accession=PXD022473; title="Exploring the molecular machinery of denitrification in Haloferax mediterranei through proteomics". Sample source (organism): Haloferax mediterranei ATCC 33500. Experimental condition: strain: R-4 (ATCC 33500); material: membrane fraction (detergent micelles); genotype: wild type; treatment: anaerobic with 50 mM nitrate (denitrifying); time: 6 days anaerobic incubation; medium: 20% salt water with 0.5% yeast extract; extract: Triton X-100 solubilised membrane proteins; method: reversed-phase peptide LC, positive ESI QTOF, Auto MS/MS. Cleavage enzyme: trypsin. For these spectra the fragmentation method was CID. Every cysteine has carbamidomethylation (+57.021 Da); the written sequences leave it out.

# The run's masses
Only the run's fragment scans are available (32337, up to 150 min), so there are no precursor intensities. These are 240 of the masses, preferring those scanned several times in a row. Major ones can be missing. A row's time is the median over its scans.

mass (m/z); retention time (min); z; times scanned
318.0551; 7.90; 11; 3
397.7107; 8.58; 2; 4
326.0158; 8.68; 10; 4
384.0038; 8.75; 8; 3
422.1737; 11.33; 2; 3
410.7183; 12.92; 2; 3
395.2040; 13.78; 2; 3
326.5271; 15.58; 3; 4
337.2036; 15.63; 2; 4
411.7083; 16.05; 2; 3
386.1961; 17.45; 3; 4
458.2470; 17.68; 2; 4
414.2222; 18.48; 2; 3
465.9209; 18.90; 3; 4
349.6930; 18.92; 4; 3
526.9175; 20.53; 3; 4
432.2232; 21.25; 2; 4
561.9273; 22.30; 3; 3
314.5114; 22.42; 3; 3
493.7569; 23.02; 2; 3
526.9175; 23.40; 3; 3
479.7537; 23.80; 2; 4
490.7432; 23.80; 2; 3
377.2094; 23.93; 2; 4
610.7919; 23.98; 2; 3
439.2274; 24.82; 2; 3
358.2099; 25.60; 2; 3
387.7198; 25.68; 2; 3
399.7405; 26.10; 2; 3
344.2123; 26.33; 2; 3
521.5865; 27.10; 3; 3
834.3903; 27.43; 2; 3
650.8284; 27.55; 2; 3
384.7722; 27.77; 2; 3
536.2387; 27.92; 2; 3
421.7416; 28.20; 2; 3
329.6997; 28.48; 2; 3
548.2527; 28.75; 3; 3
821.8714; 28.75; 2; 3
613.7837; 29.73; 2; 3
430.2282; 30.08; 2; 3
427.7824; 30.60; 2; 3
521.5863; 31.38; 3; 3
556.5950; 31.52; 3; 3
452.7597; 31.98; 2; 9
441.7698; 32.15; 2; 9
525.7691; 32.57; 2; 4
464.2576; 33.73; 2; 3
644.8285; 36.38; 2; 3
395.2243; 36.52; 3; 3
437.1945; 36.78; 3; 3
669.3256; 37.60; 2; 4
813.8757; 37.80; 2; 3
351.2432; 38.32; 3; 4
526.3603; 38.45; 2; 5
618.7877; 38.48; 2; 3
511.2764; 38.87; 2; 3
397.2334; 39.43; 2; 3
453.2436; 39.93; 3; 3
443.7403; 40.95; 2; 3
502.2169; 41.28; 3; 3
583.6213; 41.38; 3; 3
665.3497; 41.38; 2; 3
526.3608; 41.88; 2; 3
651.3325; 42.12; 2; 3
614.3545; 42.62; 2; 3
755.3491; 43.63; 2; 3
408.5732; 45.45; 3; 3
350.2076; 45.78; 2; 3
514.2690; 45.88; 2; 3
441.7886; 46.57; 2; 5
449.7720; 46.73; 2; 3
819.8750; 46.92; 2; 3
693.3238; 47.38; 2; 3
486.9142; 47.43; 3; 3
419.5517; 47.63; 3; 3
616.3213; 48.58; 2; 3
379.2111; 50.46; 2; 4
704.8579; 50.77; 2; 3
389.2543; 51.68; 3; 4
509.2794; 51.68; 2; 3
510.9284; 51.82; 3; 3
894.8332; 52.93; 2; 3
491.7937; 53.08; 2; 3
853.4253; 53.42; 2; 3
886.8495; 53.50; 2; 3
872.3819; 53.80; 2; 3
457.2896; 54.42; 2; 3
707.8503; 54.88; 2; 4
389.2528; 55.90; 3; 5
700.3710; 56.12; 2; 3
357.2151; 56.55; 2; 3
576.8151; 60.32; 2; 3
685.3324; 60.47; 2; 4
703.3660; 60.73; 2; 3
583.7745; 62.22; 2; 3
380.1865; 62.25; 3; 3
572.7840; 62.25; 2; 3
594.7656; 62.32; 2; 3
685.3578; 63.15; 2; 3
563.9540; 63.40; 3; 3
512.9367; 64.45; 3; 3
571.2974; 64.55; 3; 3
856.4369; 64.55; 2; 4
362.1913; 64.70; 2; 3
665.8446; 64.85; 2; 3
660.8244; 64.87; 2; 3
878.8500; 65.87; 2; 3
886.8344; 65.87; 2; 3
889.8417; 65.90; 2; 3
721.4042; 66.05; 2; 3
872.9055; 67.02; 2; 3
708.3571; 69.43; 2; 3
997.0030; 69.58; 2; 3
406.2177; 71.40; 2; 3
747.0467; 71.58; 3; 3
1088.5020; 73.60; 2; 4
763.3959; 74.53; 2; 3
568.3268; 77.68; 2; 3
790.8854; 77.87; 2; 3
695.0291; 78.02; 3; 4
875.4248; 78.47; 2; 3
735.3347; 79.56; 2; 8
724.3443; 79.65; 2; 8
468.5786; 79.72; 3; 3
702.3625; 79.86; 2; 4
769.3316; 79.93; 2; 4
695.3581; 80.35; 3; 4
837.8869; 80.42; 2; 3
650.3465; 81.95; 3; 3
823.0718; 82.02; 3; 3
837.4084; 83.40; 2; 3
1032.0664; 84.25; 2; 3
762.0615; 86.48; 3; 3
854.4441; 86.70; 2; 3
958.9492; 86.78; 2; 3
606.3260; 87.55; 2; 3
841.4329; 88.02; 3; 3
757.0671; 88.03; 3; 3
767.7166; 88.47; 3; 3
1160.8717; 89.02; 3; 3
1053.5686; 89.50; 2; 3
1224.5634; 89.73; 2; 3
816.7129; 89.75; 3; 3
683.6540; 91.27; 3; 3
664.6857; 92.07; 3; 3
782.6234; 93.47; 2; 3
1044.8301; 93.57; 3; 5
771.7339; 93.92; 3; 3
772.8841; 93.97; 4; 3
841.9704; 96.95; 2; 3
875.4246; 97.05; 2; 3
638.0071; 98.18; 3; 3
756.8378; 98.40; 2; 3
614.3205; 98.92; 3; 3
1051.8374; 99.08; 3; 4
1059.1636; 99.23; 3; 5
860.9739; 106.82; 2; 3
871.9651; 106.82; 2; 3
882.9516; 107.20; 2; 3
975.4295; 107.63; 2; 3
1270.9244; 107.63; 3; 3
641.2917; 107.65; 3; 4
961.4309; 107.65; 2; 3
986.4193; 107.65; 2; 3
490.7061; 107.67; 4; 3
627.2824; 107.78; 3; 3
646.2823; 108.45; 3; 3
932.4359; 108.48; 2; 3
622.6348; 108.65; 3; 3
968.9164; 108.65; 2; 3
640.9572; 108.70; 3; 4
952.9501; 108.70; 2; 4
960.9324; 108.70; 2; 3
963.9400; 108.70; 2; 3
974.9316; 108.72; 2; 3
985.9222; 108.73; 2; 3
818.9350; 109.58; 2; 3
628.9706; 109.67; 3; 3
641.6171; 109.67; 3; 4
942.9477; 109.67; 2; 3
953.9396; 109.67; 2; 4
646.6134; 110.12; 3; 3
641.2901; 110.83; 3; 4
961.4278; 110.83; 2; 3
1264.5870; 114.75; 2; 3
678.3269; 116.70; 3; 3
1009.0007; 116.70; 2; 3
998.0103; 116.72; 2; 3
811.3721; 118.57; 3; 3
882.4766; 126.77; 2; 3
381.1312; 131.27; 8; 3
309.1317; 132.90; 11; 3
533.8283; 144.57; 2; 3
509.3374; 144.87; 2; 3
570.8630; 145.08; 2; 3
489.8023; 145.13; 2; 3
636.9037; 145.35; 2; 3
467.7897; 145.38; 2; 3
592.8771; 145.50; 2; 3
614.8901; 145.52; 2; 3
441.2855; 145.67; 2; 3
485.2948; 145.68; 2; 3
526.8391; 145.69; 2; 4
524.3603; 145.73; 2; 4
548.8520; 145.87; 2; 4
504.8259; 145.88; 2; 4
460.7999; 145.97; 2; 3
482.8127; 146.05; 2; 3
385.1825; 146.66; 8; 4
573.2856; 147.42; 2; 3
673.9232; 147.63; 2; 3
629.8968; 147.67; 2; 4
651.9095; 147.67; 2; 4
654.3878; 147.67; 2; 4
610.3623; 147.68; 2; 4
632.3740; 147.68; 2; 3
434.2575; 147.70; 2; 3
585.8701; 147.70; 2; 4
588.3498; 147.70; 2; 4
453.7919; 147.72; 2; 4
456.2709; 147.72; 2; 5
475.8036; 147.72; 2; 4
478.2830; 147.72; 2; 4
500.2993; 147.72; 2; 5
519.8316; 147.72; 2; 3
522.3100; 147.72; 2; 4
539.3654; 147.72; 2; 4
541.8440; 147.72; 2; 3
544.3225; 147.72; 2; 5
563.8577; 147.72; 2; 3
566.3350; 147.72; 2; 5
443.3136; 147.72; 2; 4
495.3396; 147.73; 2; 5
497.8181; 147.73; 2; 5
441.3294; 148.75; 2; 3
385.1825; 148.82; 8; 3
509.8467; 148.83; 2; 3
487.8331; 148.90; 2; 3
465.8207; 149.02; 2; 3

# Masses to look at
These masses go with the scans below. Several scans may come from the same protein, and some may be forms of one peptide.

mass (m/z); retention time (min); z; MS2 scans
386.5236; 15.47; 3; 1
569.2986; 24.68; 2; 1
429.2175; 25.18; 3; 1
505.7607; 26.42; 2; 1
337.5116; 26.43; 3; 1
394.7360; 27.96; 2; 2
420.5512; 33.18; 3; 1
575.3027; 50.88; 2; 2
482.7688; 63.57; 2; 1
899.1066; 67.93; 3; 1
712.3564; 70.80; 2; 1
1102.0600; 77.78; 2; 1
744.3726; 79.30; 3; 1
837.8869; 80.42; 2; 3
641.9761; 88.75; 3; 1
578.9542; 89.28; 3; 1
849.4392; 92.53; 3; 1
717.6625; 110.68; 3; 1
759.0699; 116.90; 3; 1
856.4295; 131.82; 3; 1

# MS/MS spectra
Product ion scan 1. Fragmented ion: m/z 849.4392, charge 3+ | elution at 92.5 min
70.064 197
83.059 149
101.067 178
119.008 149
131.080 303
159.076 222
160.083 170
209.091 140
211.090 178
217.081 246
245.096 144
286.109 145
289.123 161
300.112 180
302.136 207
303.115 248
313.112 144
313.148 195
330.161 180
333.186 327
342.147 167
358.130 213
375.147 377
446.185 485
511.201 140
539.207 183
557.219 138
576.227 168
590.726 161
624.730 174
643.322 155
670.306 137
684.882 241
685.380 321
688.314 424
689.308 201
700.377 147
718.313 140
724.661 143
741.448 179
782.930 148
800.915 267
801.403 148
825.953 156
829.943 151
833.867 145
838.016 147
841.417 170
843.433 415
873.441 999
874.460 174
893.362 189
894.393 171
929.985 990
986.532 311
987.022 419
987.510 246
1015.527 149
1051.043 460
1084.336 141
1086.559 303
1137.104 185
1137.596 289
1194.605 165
Ion assignments:
mz,ion
333.186,y3+ +GTR
684.882,y12++
873.441,y15++ +FDD
929.985,y16++ +I
986.532,y17++ +L
1051.043,y18++ +E
1086.559,y19++ +A
1137.104,y20++ +T
1194.605,y21++ +D
159.076,b2+ +AS
375.147,b4+ +DT
446.185,b5+ +A
688.314,b7+ +EL
801.403,b8+ +I
557.219,b6-H2O+
670.306,b7-H2O+
131.080,a2+
843.433,precursor-H2O+++
217.081,internal DT
302.136,internal TAE
70.064,immonium P
685.380,y12++ 13C
1137.596,y20++ 13C
Call: ASDTAELIFDDVRVPEENLVGTR
How sure: fairly high, 90%

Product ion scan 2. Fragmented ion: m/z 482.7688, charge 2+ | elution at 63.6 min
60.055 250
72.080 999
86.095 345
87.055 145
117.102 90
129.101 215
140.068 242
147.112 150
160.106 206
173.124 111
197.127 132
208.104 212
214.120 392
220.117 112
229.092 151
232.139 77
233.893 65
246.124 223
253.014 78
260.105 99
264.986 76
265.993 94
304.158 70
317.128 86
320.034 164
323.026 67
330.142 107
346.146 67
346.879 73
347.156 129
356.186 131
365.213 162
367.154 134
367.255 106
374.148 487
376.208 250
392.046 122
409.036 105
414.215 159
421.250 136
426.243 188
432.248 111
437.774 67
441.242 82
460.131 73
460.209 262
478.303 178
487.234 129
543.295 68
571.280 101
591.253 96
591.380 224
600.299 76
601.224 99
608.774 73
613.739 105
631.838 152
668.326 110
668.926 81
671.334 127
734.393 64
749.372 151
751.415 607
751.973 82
Ion assignments:
mz,ion
147.112,y1+ +K
365.213,y3+ +FA
478.303,y4+ +L
591.380,y5+ +I
751.415,y6+ +C
376.208,y6++
214.120,b3+ +GGV
374.148,b4+ +C
487.234,b5+ +I
129.101,y1-H2O+
734.393,y6-NH3+
87.055,a2+
260.105,internal VC
317.128,internal GVC
72.080,immonium V
86.095,immonium L/I
Call: GGVCILFAK
How sure: high, 99%

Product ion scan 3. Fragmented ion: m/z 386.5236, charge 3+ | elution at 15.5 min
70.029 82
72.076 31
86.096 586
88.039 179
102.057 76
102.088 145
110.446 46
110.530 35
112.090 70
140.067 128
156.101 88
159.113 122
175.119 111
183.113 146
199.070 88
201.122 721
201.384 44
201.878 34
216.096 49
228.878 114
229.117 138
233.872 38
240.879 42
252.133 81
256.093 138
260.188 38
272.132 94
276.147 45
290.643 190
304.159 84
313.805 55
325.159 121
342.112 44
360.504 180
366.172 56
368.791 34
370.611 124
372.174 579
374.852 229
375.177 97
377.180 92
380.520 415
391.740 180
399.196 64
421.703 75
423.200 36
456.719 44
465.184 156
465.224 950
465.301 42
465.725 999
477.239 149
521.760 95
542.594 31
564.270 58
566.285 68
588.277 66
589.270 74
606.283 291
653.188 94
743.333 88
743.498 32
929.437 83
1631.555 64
Ion assignments:
mz,ion
175.119,y1+ +R
477.239,y4+ +SQS
606.283,y5+ +E
743.333,y6+ +H
372.174,y6++
421.703,y7++ +V
929.437,y8+ +S
465.224,y8++
521.760,y9++ +L
229.117,b2+ +DL
588.277,y5-H2O+
456.719,y8-NH3++
88.039,a1+
201.122,a2+
380.520,precursor-H2O+++
216.096,internal SQ
86.096,immonium L/I
465.725,y8++ 13C
Call: DLSVHESQSR
How sure: high, 99%

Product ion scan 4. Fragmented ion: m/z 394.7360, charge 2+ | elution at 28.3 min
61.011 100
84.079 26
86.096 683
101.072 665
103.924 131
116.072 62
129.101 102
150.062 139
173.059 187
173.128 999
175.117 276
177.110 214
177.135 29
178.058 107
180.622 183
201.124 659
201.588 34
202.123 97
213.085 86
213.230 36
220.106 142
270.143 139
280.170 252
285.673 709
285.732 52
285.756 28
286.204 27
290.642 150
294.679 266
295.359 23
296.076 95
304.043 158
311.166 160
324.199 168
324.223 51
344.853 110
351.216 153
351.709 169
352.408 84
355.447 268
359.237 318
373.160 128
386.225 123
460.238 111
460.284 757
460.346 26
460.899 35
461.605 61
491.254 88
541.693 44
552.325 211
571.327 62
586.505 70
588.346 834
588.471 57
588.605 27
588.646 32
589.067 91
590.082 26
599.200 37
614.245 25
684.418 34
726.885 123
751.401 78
Ion assignments:
mz,ion
175.117,y1+ +R
359.237,y3+ +AL
460.284,y4+ +T
588.346,y5+ +Q
294.679,y5++
351.216,y6++ +L
201.124,b2+ +SL
285.673,y5-H2O++
311.166,b3-H2O+
173.128,a2+
86.096,immonium L/I
Call: SLQTALR
How sure: fairly high, 90%

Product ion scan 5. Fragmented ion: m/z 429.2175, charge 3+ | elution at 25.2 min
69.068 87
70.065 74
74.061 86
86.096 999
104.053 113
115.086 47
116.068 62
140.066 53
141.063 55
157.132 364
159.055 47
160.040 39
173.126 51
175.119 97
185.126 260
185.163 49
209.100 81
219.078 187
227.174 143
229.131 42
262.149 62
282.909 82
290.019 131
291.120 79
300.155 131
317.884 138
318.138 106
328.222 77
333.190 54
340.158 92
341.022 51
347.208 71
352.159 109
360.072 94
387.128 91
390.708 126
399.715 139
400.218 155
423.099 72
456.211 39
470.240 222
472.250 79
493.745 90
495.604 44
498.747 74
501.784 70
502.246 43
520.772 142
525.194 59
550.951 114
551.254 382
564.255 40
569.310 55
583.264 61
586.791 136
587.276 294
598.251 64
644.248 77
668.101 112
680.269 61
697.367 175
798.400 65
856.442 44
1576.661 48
Ion assignments:
mz,ion
175.119,y1+ +R
262.149,y2+ +S
333.190,y3+ +A
470.240,y4+ +H
569.310,y5+ +V
697.367,y6+ +Q
798.400,y7+ +T
399.715,y7++
493.745,y9++ +MG
551.254,y10++ +D
185.126,b2+ +IA
300.155,b3+ +D
390.708,y7-H2O++
157.132,a2+
209.100,internal HA
74.061,immonium T
86.096,immonium L/I
104.053,immonium M
Call: IADMGTQVHASR
How sure: high, 99%

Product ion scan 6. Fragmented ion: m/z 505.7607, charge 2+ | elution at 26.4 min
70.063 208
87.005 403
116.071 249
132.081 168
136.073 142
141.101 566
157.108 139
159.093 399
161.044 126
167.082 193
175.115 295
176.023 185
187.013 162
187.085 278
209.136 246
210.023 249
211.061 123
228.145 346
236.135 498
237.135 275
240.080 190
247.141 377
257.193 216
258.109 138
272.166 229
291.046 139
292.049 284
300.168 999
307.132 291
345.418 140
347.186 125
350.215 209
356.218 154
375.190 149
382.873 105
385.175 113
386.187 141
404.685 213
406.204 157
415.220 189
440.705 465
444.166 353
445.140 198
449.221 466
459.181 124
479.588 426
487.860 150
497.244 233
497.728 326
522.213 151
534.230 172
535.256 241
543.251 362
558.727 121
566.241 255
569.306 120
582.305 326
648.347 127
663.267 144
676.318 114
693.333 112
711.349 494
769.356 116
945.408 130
Ion assignments:
mz,ion
175.115,y1+ +R
582.305,y5+
711.349,y6+ +E
449.221,y7++ +W
300.168,b2+ +LW
543.251,b4+ +EN
157.108,y1-H2O+
693.333,y6-H2O+
440.705,y7-NH3++
497.244,precursor-NH3++
159.093,immonium W
Call: LWENHVGR
How sure: fairly high, 95%

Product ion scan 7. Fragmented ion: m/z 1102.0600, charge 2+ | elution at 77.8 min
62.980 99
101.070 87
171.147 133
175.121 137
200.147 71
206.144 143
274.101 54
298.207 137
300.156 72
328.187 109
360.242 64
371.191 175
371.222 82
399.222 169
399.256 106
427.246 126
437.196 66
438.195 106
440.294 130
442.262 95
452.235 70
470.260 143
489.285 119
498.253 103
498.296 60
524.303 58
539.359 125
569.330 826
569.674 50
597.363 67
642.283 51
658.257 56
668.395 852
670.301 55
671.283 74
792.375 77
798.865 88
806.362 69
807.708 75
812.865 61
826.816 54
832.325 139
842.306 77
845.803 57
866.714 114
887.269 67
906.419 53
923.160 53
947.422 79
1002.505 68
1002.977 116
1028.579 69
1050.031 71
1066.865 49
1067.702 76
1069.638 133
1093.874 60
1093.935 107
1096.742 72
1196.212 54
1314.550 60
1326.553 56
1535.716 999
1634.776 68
Ion assignments:
mz,ion
175.121,y1+ +R
670.301,y11++
1535.716,y13+ +PV
1634.776,y14+ +V
1002.977,y18++
298.207,b3+ +VVV
498.296,b5+ +EA
569.330,b6+ +A
668.395,b7+ +V
171.147,a2+
300.156,internal VEA
328.187,internal VVE
371.191,internal VEAA
399.222,internal VVEA
Call: VVVEAAVPVYDVETEDEAIR
How sure: fairly high, 90%

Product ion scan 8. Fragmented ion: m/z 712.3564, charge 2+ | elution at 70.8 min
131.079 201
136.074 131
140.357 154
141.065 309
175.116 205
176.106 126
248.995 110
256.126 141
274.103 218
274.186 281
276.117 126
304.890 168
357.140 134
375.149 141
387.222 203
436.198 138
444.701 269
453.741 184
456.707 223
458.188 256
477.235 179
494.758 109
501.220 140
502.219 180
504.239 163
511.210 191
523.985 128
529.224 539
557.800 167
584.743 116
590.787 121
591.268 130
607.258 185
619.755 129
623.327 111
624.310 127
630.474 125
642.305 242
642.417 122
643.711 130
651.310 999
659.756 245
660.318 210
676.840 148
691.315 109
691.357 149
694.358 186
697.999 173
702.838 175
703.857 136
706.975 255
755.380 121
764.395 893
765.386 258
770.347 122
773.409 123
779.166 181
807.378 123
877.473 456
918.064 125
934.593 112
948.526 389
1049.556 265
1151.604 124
Ion assignments:
mz,ion
175.116,y1+ +R
274.186,y2+ +V
504.239,y4+ +DD
651.310,y5+ +F
764.395,y6+ +I
877.473,y7+ +L
948.526,y8+ +A
1049.556,y9+ +T
676.840,y12++ +SDT
274.103,b3+ +ASD
375.149,b4+ +T
660.318,b7+ +TAL
773.409,b8+ +I
624.310,y11-H2O++
141.065,b2-H2O+
357.140,b4-H2O+
458.188,b5-H2O+
529.224,b6-H2O+
642.305,b7-H2O+
755.380,b8-H2O+
131.079,a2+
387.222,internal TTAL
Call: ASDTTALIFDDVR
How sure: high, 99%

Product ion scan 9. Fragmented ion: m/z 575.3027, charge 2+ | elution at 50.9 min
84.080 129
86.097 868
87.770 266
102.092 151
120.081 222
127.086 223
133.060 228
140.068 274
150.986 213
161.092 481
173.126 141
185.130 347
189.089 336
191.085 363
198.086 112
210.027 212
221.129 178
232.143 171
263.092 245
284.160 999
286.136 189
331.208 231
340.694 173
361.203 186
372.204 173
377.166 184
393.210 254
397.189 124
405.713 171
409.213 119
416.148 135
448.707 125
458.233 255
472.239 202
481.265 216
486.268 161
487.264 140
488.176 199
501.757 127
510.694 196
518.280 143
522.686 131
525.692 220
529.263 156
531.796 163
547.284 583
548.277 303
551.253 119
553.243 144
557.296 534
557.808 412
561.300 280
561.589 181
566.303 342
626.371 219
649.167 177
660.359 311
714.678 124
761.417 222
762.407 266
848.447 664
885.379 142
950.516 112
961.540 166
Ion assignments:
mz,ion
232.143,y2+ +GR
331.208,y3+ +V
547.284,y5+ +TD
660.359,y6+ +L
761.417,y7+ +T
848.447,y8+ +S
961.540,y9+ +L
481.265,y9++
189.089,b2+ +TS
529.263,y5-H2O+
372.204,y7-H2O++
284.160,b3-H2O+
472.239,b5-H2O+
161.092,a2+
566.303,precursor-H2O++
86.097,immonium L/I
Call: TSLSTLTDVGR
How sure: fairly high, 90%

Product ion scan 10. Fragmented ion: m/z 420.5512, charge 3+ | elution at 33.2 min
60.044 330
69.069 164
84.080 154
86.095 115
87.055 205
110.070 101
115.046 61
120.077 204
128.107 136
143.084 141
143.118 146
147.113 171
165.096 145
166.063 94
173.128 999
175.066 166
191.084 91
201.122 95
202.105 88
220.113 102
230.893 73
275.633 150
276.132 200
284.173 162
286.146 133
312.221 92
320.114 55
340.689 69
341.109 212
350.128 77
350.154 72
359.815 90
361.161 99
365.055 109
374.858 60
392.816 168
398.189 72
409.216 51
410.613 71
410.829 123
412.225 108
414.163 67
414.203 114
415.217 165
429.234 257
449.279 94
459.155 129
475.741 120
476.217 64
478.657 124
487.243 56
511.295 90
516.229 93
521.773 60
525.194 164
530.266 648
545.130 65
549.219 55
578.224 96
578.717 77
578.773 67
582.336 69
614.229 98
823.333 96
Ion assignments:
mz,ion
147.113,y1+ +K
284.173,y2+ +H
412.225,y3+ +Q
511.295,y4+ +V
582.336,y5+ +A
429.234,y7++ +FQ
530.266,y9++ +SD
201.122,b2+ +SI
60.044,a1+
173.128,a2+
84.080,immonium K-NH3
86.095,immonium L/I
110.070,immonium H
Call: SISDFQAVQHK
How sure: high, 99%

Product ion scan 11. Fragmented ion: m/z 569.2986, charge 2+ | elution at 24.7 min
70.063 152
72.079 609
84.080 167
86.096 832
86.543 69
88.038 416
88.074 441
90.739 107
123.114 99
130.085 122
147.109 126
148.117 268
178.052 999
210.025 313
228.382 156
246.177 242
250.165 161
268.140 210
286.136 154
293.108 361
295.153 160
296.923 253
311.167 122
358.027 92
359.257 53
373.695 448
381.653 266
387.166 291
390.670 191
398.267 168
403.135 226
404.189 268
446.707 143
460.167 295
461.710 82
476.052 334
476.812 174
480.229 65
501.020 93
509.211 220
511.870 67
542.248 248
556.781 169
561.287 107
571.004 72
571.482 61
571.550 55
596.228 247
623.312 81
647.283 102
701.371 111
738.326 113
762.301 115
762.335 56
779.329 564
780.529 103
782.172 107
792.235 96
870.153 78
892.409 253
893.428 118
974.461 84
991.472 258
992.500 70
Ion assignments:
mz,ion
147.109,y1+ +K
246.177,y2+ +V
359.257,y3+ +L
779.329,b6+
892.409,b7+ +L
446.707,b7++
991.472,b8+ +V
130.085,y1-NH3+
647.283,b5-NH3+
762.301,b6-NH3+
381.653,b6-NH3++
974.461,b8-NH3+
72.079,immonium V
84.080,immonium K-NH3
86.096,immonium L/I
88.038,immonium D
Call: RYETNDLVK
How sure: fairly high, 85%

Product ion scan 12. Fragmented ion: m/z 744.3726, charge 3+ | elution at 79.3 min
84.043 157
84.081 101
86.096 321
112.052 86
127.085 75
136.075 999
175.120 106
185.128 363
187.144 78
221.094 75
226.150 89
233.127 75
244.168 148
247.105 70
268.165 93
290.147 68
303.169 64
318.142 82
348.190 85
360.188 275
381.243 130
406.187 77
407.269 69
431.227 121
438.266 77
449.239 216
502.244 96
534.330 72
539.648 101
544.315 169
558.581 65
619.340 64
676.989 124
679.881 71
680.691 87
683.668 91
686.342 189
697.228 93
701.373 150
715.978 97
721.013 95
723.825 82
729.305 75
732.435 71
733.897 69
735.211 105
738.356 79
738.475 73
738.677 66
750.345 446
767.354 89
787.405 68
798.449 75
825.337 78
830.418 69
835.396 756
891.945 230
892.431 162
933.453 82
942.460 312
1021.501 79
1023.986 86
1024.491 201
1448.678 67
Ion assignments:
mz,ion
175.120,y1+ +R
290.147,y2+ +D
686.342,y6+
787.405,y7+ +T
1021.501,y9+ +YA
750.345,y13++
835.396,y15++ +GL
891.945,y16++ +L
942.460,y17++ +T
1023.986,y18++ +Y
185.128,b2+ +AL
348.190,b3+ +Y
449.239,b4+ +T
619.340,b6+ +LG
732.435,b7+ +L
502.244,y9-H2O++
933.453,y17-H2O++
431.227,b4-H2O+
544.315,b5-H2O+
738.356,precursor-H2O+++
268.165,internal GLP
84.043,immonium E-H2O
86.096,immonium L/I
136.075,immonium Y
1024.491,y18++ 13C
Call: ALYTLGLPDEHYATPLGEDR
How sure: high, 99%

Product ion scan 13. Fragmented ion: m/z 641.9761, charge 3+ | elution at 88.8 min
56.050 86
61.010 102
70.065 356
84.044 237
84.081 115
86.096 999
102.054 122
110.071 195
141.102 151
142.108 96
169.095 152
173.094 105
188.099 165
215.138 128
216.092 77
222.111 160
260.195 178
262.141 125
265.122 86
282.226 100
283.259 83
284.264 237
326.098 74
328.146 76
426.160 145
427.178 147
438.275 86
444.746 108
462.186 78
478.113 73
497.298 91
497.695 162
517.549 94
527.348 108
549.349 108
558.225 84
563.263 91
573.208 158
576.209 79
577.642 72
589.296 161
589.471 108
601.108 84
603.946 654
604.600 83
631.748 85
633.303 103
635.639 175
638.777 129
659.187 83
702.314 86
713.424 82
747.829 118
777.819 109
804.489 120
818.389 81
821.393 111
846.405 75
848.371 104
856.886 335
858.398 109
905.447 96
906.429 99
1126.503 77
Ion assignments:
mz,ion
444.746,y8++
905.447,y17++
747.829,b14++
84.044,immonium E-H2O
84.081,immonium K-NH3
86.096,immonium L/I
102.054,immonium E
Call: NAAANEDAIKETVEAAIR and a calcium ion in place of two protons (+37.947 Da), position not fixed by the fragments
How sure: very low, 20%
Other contenders: YLAGDTDDETVREAVNR, very low, 10%
The fragments do not clearly separate these candidates.

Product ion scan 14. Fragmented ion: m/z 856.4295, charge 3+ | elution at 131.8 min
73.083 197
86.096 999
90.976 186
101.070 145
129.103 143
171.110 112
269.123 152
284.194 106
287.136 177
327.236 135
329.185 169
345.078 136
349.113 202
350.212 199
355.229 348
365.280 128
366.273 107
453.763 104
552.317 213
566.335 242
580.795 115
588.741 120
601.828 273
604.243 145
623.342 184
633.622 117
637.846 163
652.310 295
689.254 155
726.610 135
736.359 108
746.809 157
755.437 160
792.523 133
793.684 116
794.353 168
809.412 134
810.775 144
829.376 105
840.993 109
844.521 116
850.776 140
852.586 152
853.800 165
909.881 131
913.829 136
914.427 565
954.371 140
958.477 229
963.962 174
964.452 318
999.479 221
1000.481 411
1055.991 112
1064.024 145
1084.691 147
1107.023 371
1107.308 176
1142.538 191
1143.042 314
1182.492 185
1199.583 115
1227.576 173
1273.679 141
Ion assignments: -
Call: unassigned

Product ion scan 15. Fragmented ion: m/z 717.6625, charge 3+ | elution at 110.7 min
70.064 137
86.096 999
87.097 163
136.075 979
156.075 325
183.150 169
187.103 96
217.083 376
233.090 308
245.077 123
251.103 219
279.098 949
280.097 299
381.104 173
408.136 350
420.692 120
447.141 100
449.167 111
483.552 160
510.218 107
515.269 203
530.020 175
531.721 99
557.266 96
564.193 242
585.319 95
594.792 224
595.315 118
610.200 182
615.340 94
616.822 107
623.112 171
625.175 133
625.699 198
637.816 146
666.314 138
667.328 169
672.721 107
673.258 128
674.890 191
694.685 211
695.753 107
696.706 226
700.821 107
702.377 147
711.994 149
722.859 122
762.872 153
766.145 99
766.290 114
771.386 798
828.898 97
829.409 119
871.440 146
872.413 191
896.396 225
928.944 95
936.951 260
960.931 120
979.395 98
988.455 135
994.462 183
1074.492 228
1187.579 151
Ion assignments:
mz,ion
156.075,y1+ +H
420.692,y7++
1074.492,y9+ +FS
1187.579,y10+ +L
637.816,y11++ +S
666.314,y12++ +G
722.859,y13++ +L
771.386,y14++ +P
828.898,y15++ +D
872.413,y16++ +S
936.951,y17++ +E
994.462,y18++ +D
279.098,b2+ +YD
408.136,b3+ +E
610.200,b5+ +SD
896.396,b16++
960.931,b17-H2O++
251.103,a2+
217.083,internal ES
245.077,internal DE
70.064,immonium P
86.096,immonium L/I
136.075,immonium Y
Call: YDESDPLGSLFSTIHEFGH
How sure: high, 99%

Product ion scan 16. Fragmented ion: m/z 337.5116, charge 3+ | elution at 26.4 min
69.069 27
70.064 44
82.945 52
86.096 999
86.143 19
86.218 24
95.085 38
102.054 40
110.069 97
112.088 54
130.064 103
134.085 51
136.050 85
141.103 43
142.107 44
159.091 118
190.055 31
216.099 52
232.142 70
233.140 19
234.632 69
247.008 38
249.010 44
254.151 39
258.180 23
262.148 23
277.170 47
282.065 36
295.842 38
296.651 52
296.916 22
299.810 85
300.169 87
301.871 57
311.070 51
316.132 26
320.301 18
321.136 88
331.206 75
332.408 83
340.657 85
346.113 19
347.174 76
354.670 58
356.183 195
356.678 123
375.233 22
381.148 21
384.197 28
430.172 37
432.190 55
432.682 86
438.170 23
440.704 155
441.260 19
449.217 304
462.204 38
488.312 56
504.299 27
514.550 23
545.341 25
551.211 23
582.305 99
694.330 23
The same neutral mass as scan 6, in a different charge state and at about the same time. The peaks in common include scan 6's b2+, y5+ and y7++.
Ion assignments:
mz,ion
232.142,y2+ +GR
331.206,y3+ +V
234.632,y4++ +H
582.305,y5+ +N
356.183,y6++ +E
449.217,y7++ +W
300.169,b2+ +LW
340.657,b5++ +ENH
694.330,y6-NH3+
347.174,y6-H2O++
440.704,y7-NH3++
381.148,internal ENH
430.172,internal WEN
86.096,immonium L/I
102.054,immonium E
110.069,immonium H
159.091,immonium W
Call: LWENHVGR
How sure: high, 98%

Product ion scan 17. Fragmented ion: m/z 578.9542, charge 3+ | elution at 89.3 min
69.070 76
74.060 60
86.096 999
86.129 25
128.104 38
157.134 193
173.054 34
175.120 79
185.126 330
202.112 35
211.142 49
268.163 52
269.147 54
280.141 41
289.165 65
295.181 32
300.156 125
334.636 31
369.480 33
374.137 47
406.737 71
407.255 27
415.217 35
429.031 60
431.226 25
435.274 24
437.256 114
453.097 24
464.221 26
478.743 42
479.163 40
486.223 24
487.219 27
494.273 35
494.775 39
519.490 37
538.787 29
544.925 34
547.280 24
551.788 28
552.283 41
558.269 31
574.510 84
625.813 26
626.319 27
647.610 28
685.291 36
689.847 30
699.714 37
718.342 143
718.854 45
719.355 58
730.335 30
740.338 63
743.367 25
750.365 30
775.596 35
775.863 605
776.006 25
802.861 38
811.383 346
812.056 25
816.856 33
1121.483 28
Ion assignments:
mz,ion
175.120,y1+ +R
494.273,y7++
551.788,y8++ +D
689.847,y10++ +EF
718.342,y11++ +G
775.863,y12++ +D
811.383,y13++ +A
185.126,b2+ +IA
300.156,b3+ +D
486.223,b5+ +GE
802.861,y13-NH3++
157.134,a2+
86.096,immonium L/I
494.775,y7++ 13C
Call: IADGEFDDLREWLR
How sure: high, 99%

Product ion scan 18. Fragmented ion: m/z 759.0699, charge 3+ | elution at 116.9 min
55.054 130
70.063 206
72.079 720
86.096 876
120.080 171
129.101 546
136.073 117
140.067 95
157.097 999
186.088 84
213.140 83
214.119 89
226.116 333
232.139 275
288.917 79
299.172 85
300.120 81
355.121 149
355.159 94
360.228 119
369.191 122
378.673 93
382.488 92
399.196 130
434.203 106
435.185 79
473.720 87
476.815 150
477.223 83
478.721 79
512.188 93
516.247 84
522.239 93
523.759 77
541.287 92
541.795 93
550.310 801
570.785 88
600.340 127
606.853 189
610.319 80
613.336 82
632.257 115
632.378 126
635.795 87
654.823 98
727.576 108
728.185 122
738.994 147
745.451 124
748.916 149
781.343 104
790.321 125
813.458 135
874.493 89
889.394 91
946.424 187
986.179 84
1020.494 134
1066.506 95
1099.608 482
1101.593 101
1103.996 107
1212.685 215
Ion assignments: -
Call: none found

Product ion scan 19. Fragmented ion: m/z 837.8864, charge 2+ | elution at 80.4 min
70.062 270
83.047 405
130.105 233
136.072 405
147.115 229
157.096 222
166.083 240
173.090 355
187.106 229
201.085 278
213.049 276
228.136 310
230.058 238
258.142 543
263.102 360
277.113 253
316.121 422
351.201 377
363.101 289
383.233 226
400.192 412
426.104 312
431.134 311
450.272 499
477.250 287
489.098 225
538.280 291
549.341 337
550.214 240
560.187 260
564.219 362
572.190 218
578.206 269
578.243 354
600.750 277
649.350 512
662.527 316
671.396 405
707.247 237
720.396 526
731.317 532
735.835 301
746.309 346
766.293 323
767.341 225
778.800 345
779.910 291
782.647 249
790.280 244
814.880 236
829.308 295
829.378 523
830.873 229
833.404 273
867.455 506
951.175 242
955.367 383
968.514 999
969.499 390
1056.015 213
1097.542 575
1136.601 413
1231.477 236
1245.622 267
Ion assignments:
mz,ion
147.115,y1+ +K
649.350,y5+
720.396,y6+ +A
867.455,y7+ +F
968.514,y8+ +T
1097.542,y9+ +E
201.085,b2+ +AE
431.134,b4+ +DD
578.206,b5+ +F
707.247,b6+ +E
955.367,b8+ +TF
258.142,y2-H2O+
560.187,b5-H2O+
790.280,b7-H2O+
173.090,a2+
550.214,a5+
829.378,precursor-NH3++
70.062,immonium P
136.072,immonium Y
Call: AEDDFETFAPYLEK
How sure: fairly high, 90%

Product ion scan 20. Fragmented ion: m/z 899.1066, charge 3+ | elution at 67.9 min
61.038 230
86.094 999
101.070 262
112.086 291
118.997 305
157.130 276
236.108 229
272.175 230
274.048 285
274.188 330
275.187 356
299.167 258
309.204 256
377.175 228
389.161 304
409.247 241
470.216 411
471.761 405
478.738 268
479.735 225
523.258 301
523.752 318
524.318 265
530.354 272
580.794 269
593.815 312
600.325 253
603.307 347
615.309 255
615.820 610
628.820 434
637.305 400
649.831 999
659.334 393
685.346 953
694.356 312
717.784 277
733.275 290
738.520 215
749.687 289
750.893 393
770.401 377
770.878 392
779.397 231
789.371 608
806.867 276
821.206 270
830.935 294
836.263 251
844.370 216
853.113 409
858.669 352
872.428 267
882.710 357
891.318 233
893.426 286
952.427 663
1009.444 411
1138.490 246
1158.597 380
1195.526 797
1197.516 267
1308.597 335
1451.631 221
Ion assignments: -
Call: none found

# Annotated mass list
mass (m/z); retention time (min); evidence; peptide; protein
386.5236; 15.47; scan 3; DLSVHESQSR; Metal-dependent carboxypeptidase (I3R1L0)
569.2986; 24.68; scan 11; RYETNDLVK; Metal-dependent carboxypeptidase (I3R1L0)
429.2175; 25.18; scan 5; IADMGTQVHASR; caiA
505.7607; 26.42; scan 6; LWENHVGR; Metal-dependent carboxypeptidase (I3R1L0)
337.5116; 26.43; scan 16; LWENHVGR; Metal-dependent carboxypeptidase (I3R1L0)
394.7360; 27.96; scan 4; SLQTALR; DUF7847 domain-containing protein (I3R3L8)
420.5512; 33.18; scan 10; SISDFQAVQHK; caiA
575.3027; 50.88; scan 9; TSLSTLTDVGR; DUF7847 domain-containing protein (I3R3L8)
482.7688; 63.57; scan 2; GGVCILFAK; caiA
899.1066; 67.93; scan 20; unlabelled; -
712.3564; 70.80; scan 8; ASDTTALIFDDVR; caiA
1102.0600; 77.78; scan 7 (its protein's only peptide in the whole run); VVVEAAVPVYDVETEDEAIR; DUF555 domain-containing protein (I3R5G7) (rests on one peptide)
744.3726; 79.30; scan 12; ALYTLGLPDEHYATPLGEDR; Metal-dependent carboxypeptidase (I3R1L0)
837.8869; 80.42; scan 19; AEDDFETFAPYLEK; Metal-dependent carboxypeptidase (I3R1L0)
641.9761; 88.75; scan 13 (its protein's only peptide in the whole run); NAAANEDAIKETVEAAIR + a calcium ion in place of two protons (+37.947 Da) (site open) (only a guess); pnp, if the peptide is right (rests on one peptide)
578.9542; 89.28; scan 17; IADGEFDDLREWLR; Metal-dependent carboxypeptidase (I3R1L0)
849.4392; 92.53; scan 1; ASDTAELIFDDVRVPEENLVGTR; caiA
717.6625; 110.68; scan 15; YDESDPLGSLFSTIHEFGH; Metal-dependent carboxypeptidase (I3R1L0)
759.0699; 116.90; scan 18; unlabelled; -
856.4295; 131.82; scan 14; unlabelled; -

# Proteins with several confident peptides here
- Scans 1 and 10: 2 peptides of Acyl-CoA dehydrogenase (caiA, I3R4N8). These scans cover residues 207-229 and 275-285 of its 384 residues.
- Scans 2, 5 and 8: 3 peptides of Acyl-CoA dehydrogenase (caiA, I3R844). These scans cover residues 167-175, 208-220 and 287-298 of its 381 residues.
- Scans 3, 6, 11, 12, 15, 16, 17 and 19: 7 peptides of Metal-dependent carboxypeptidase (HFX_0384, I3R1L0). These scans cover residues 125-138, 253-309, 446-459 and 468-476 of its 502 residues.
- Scans 4 and 9: 2 peptides of DUF7847 domain-containing protein (HFX_1112, I3R3L8). These scans cover residues 6-12 and 79-89 of its 300 residues.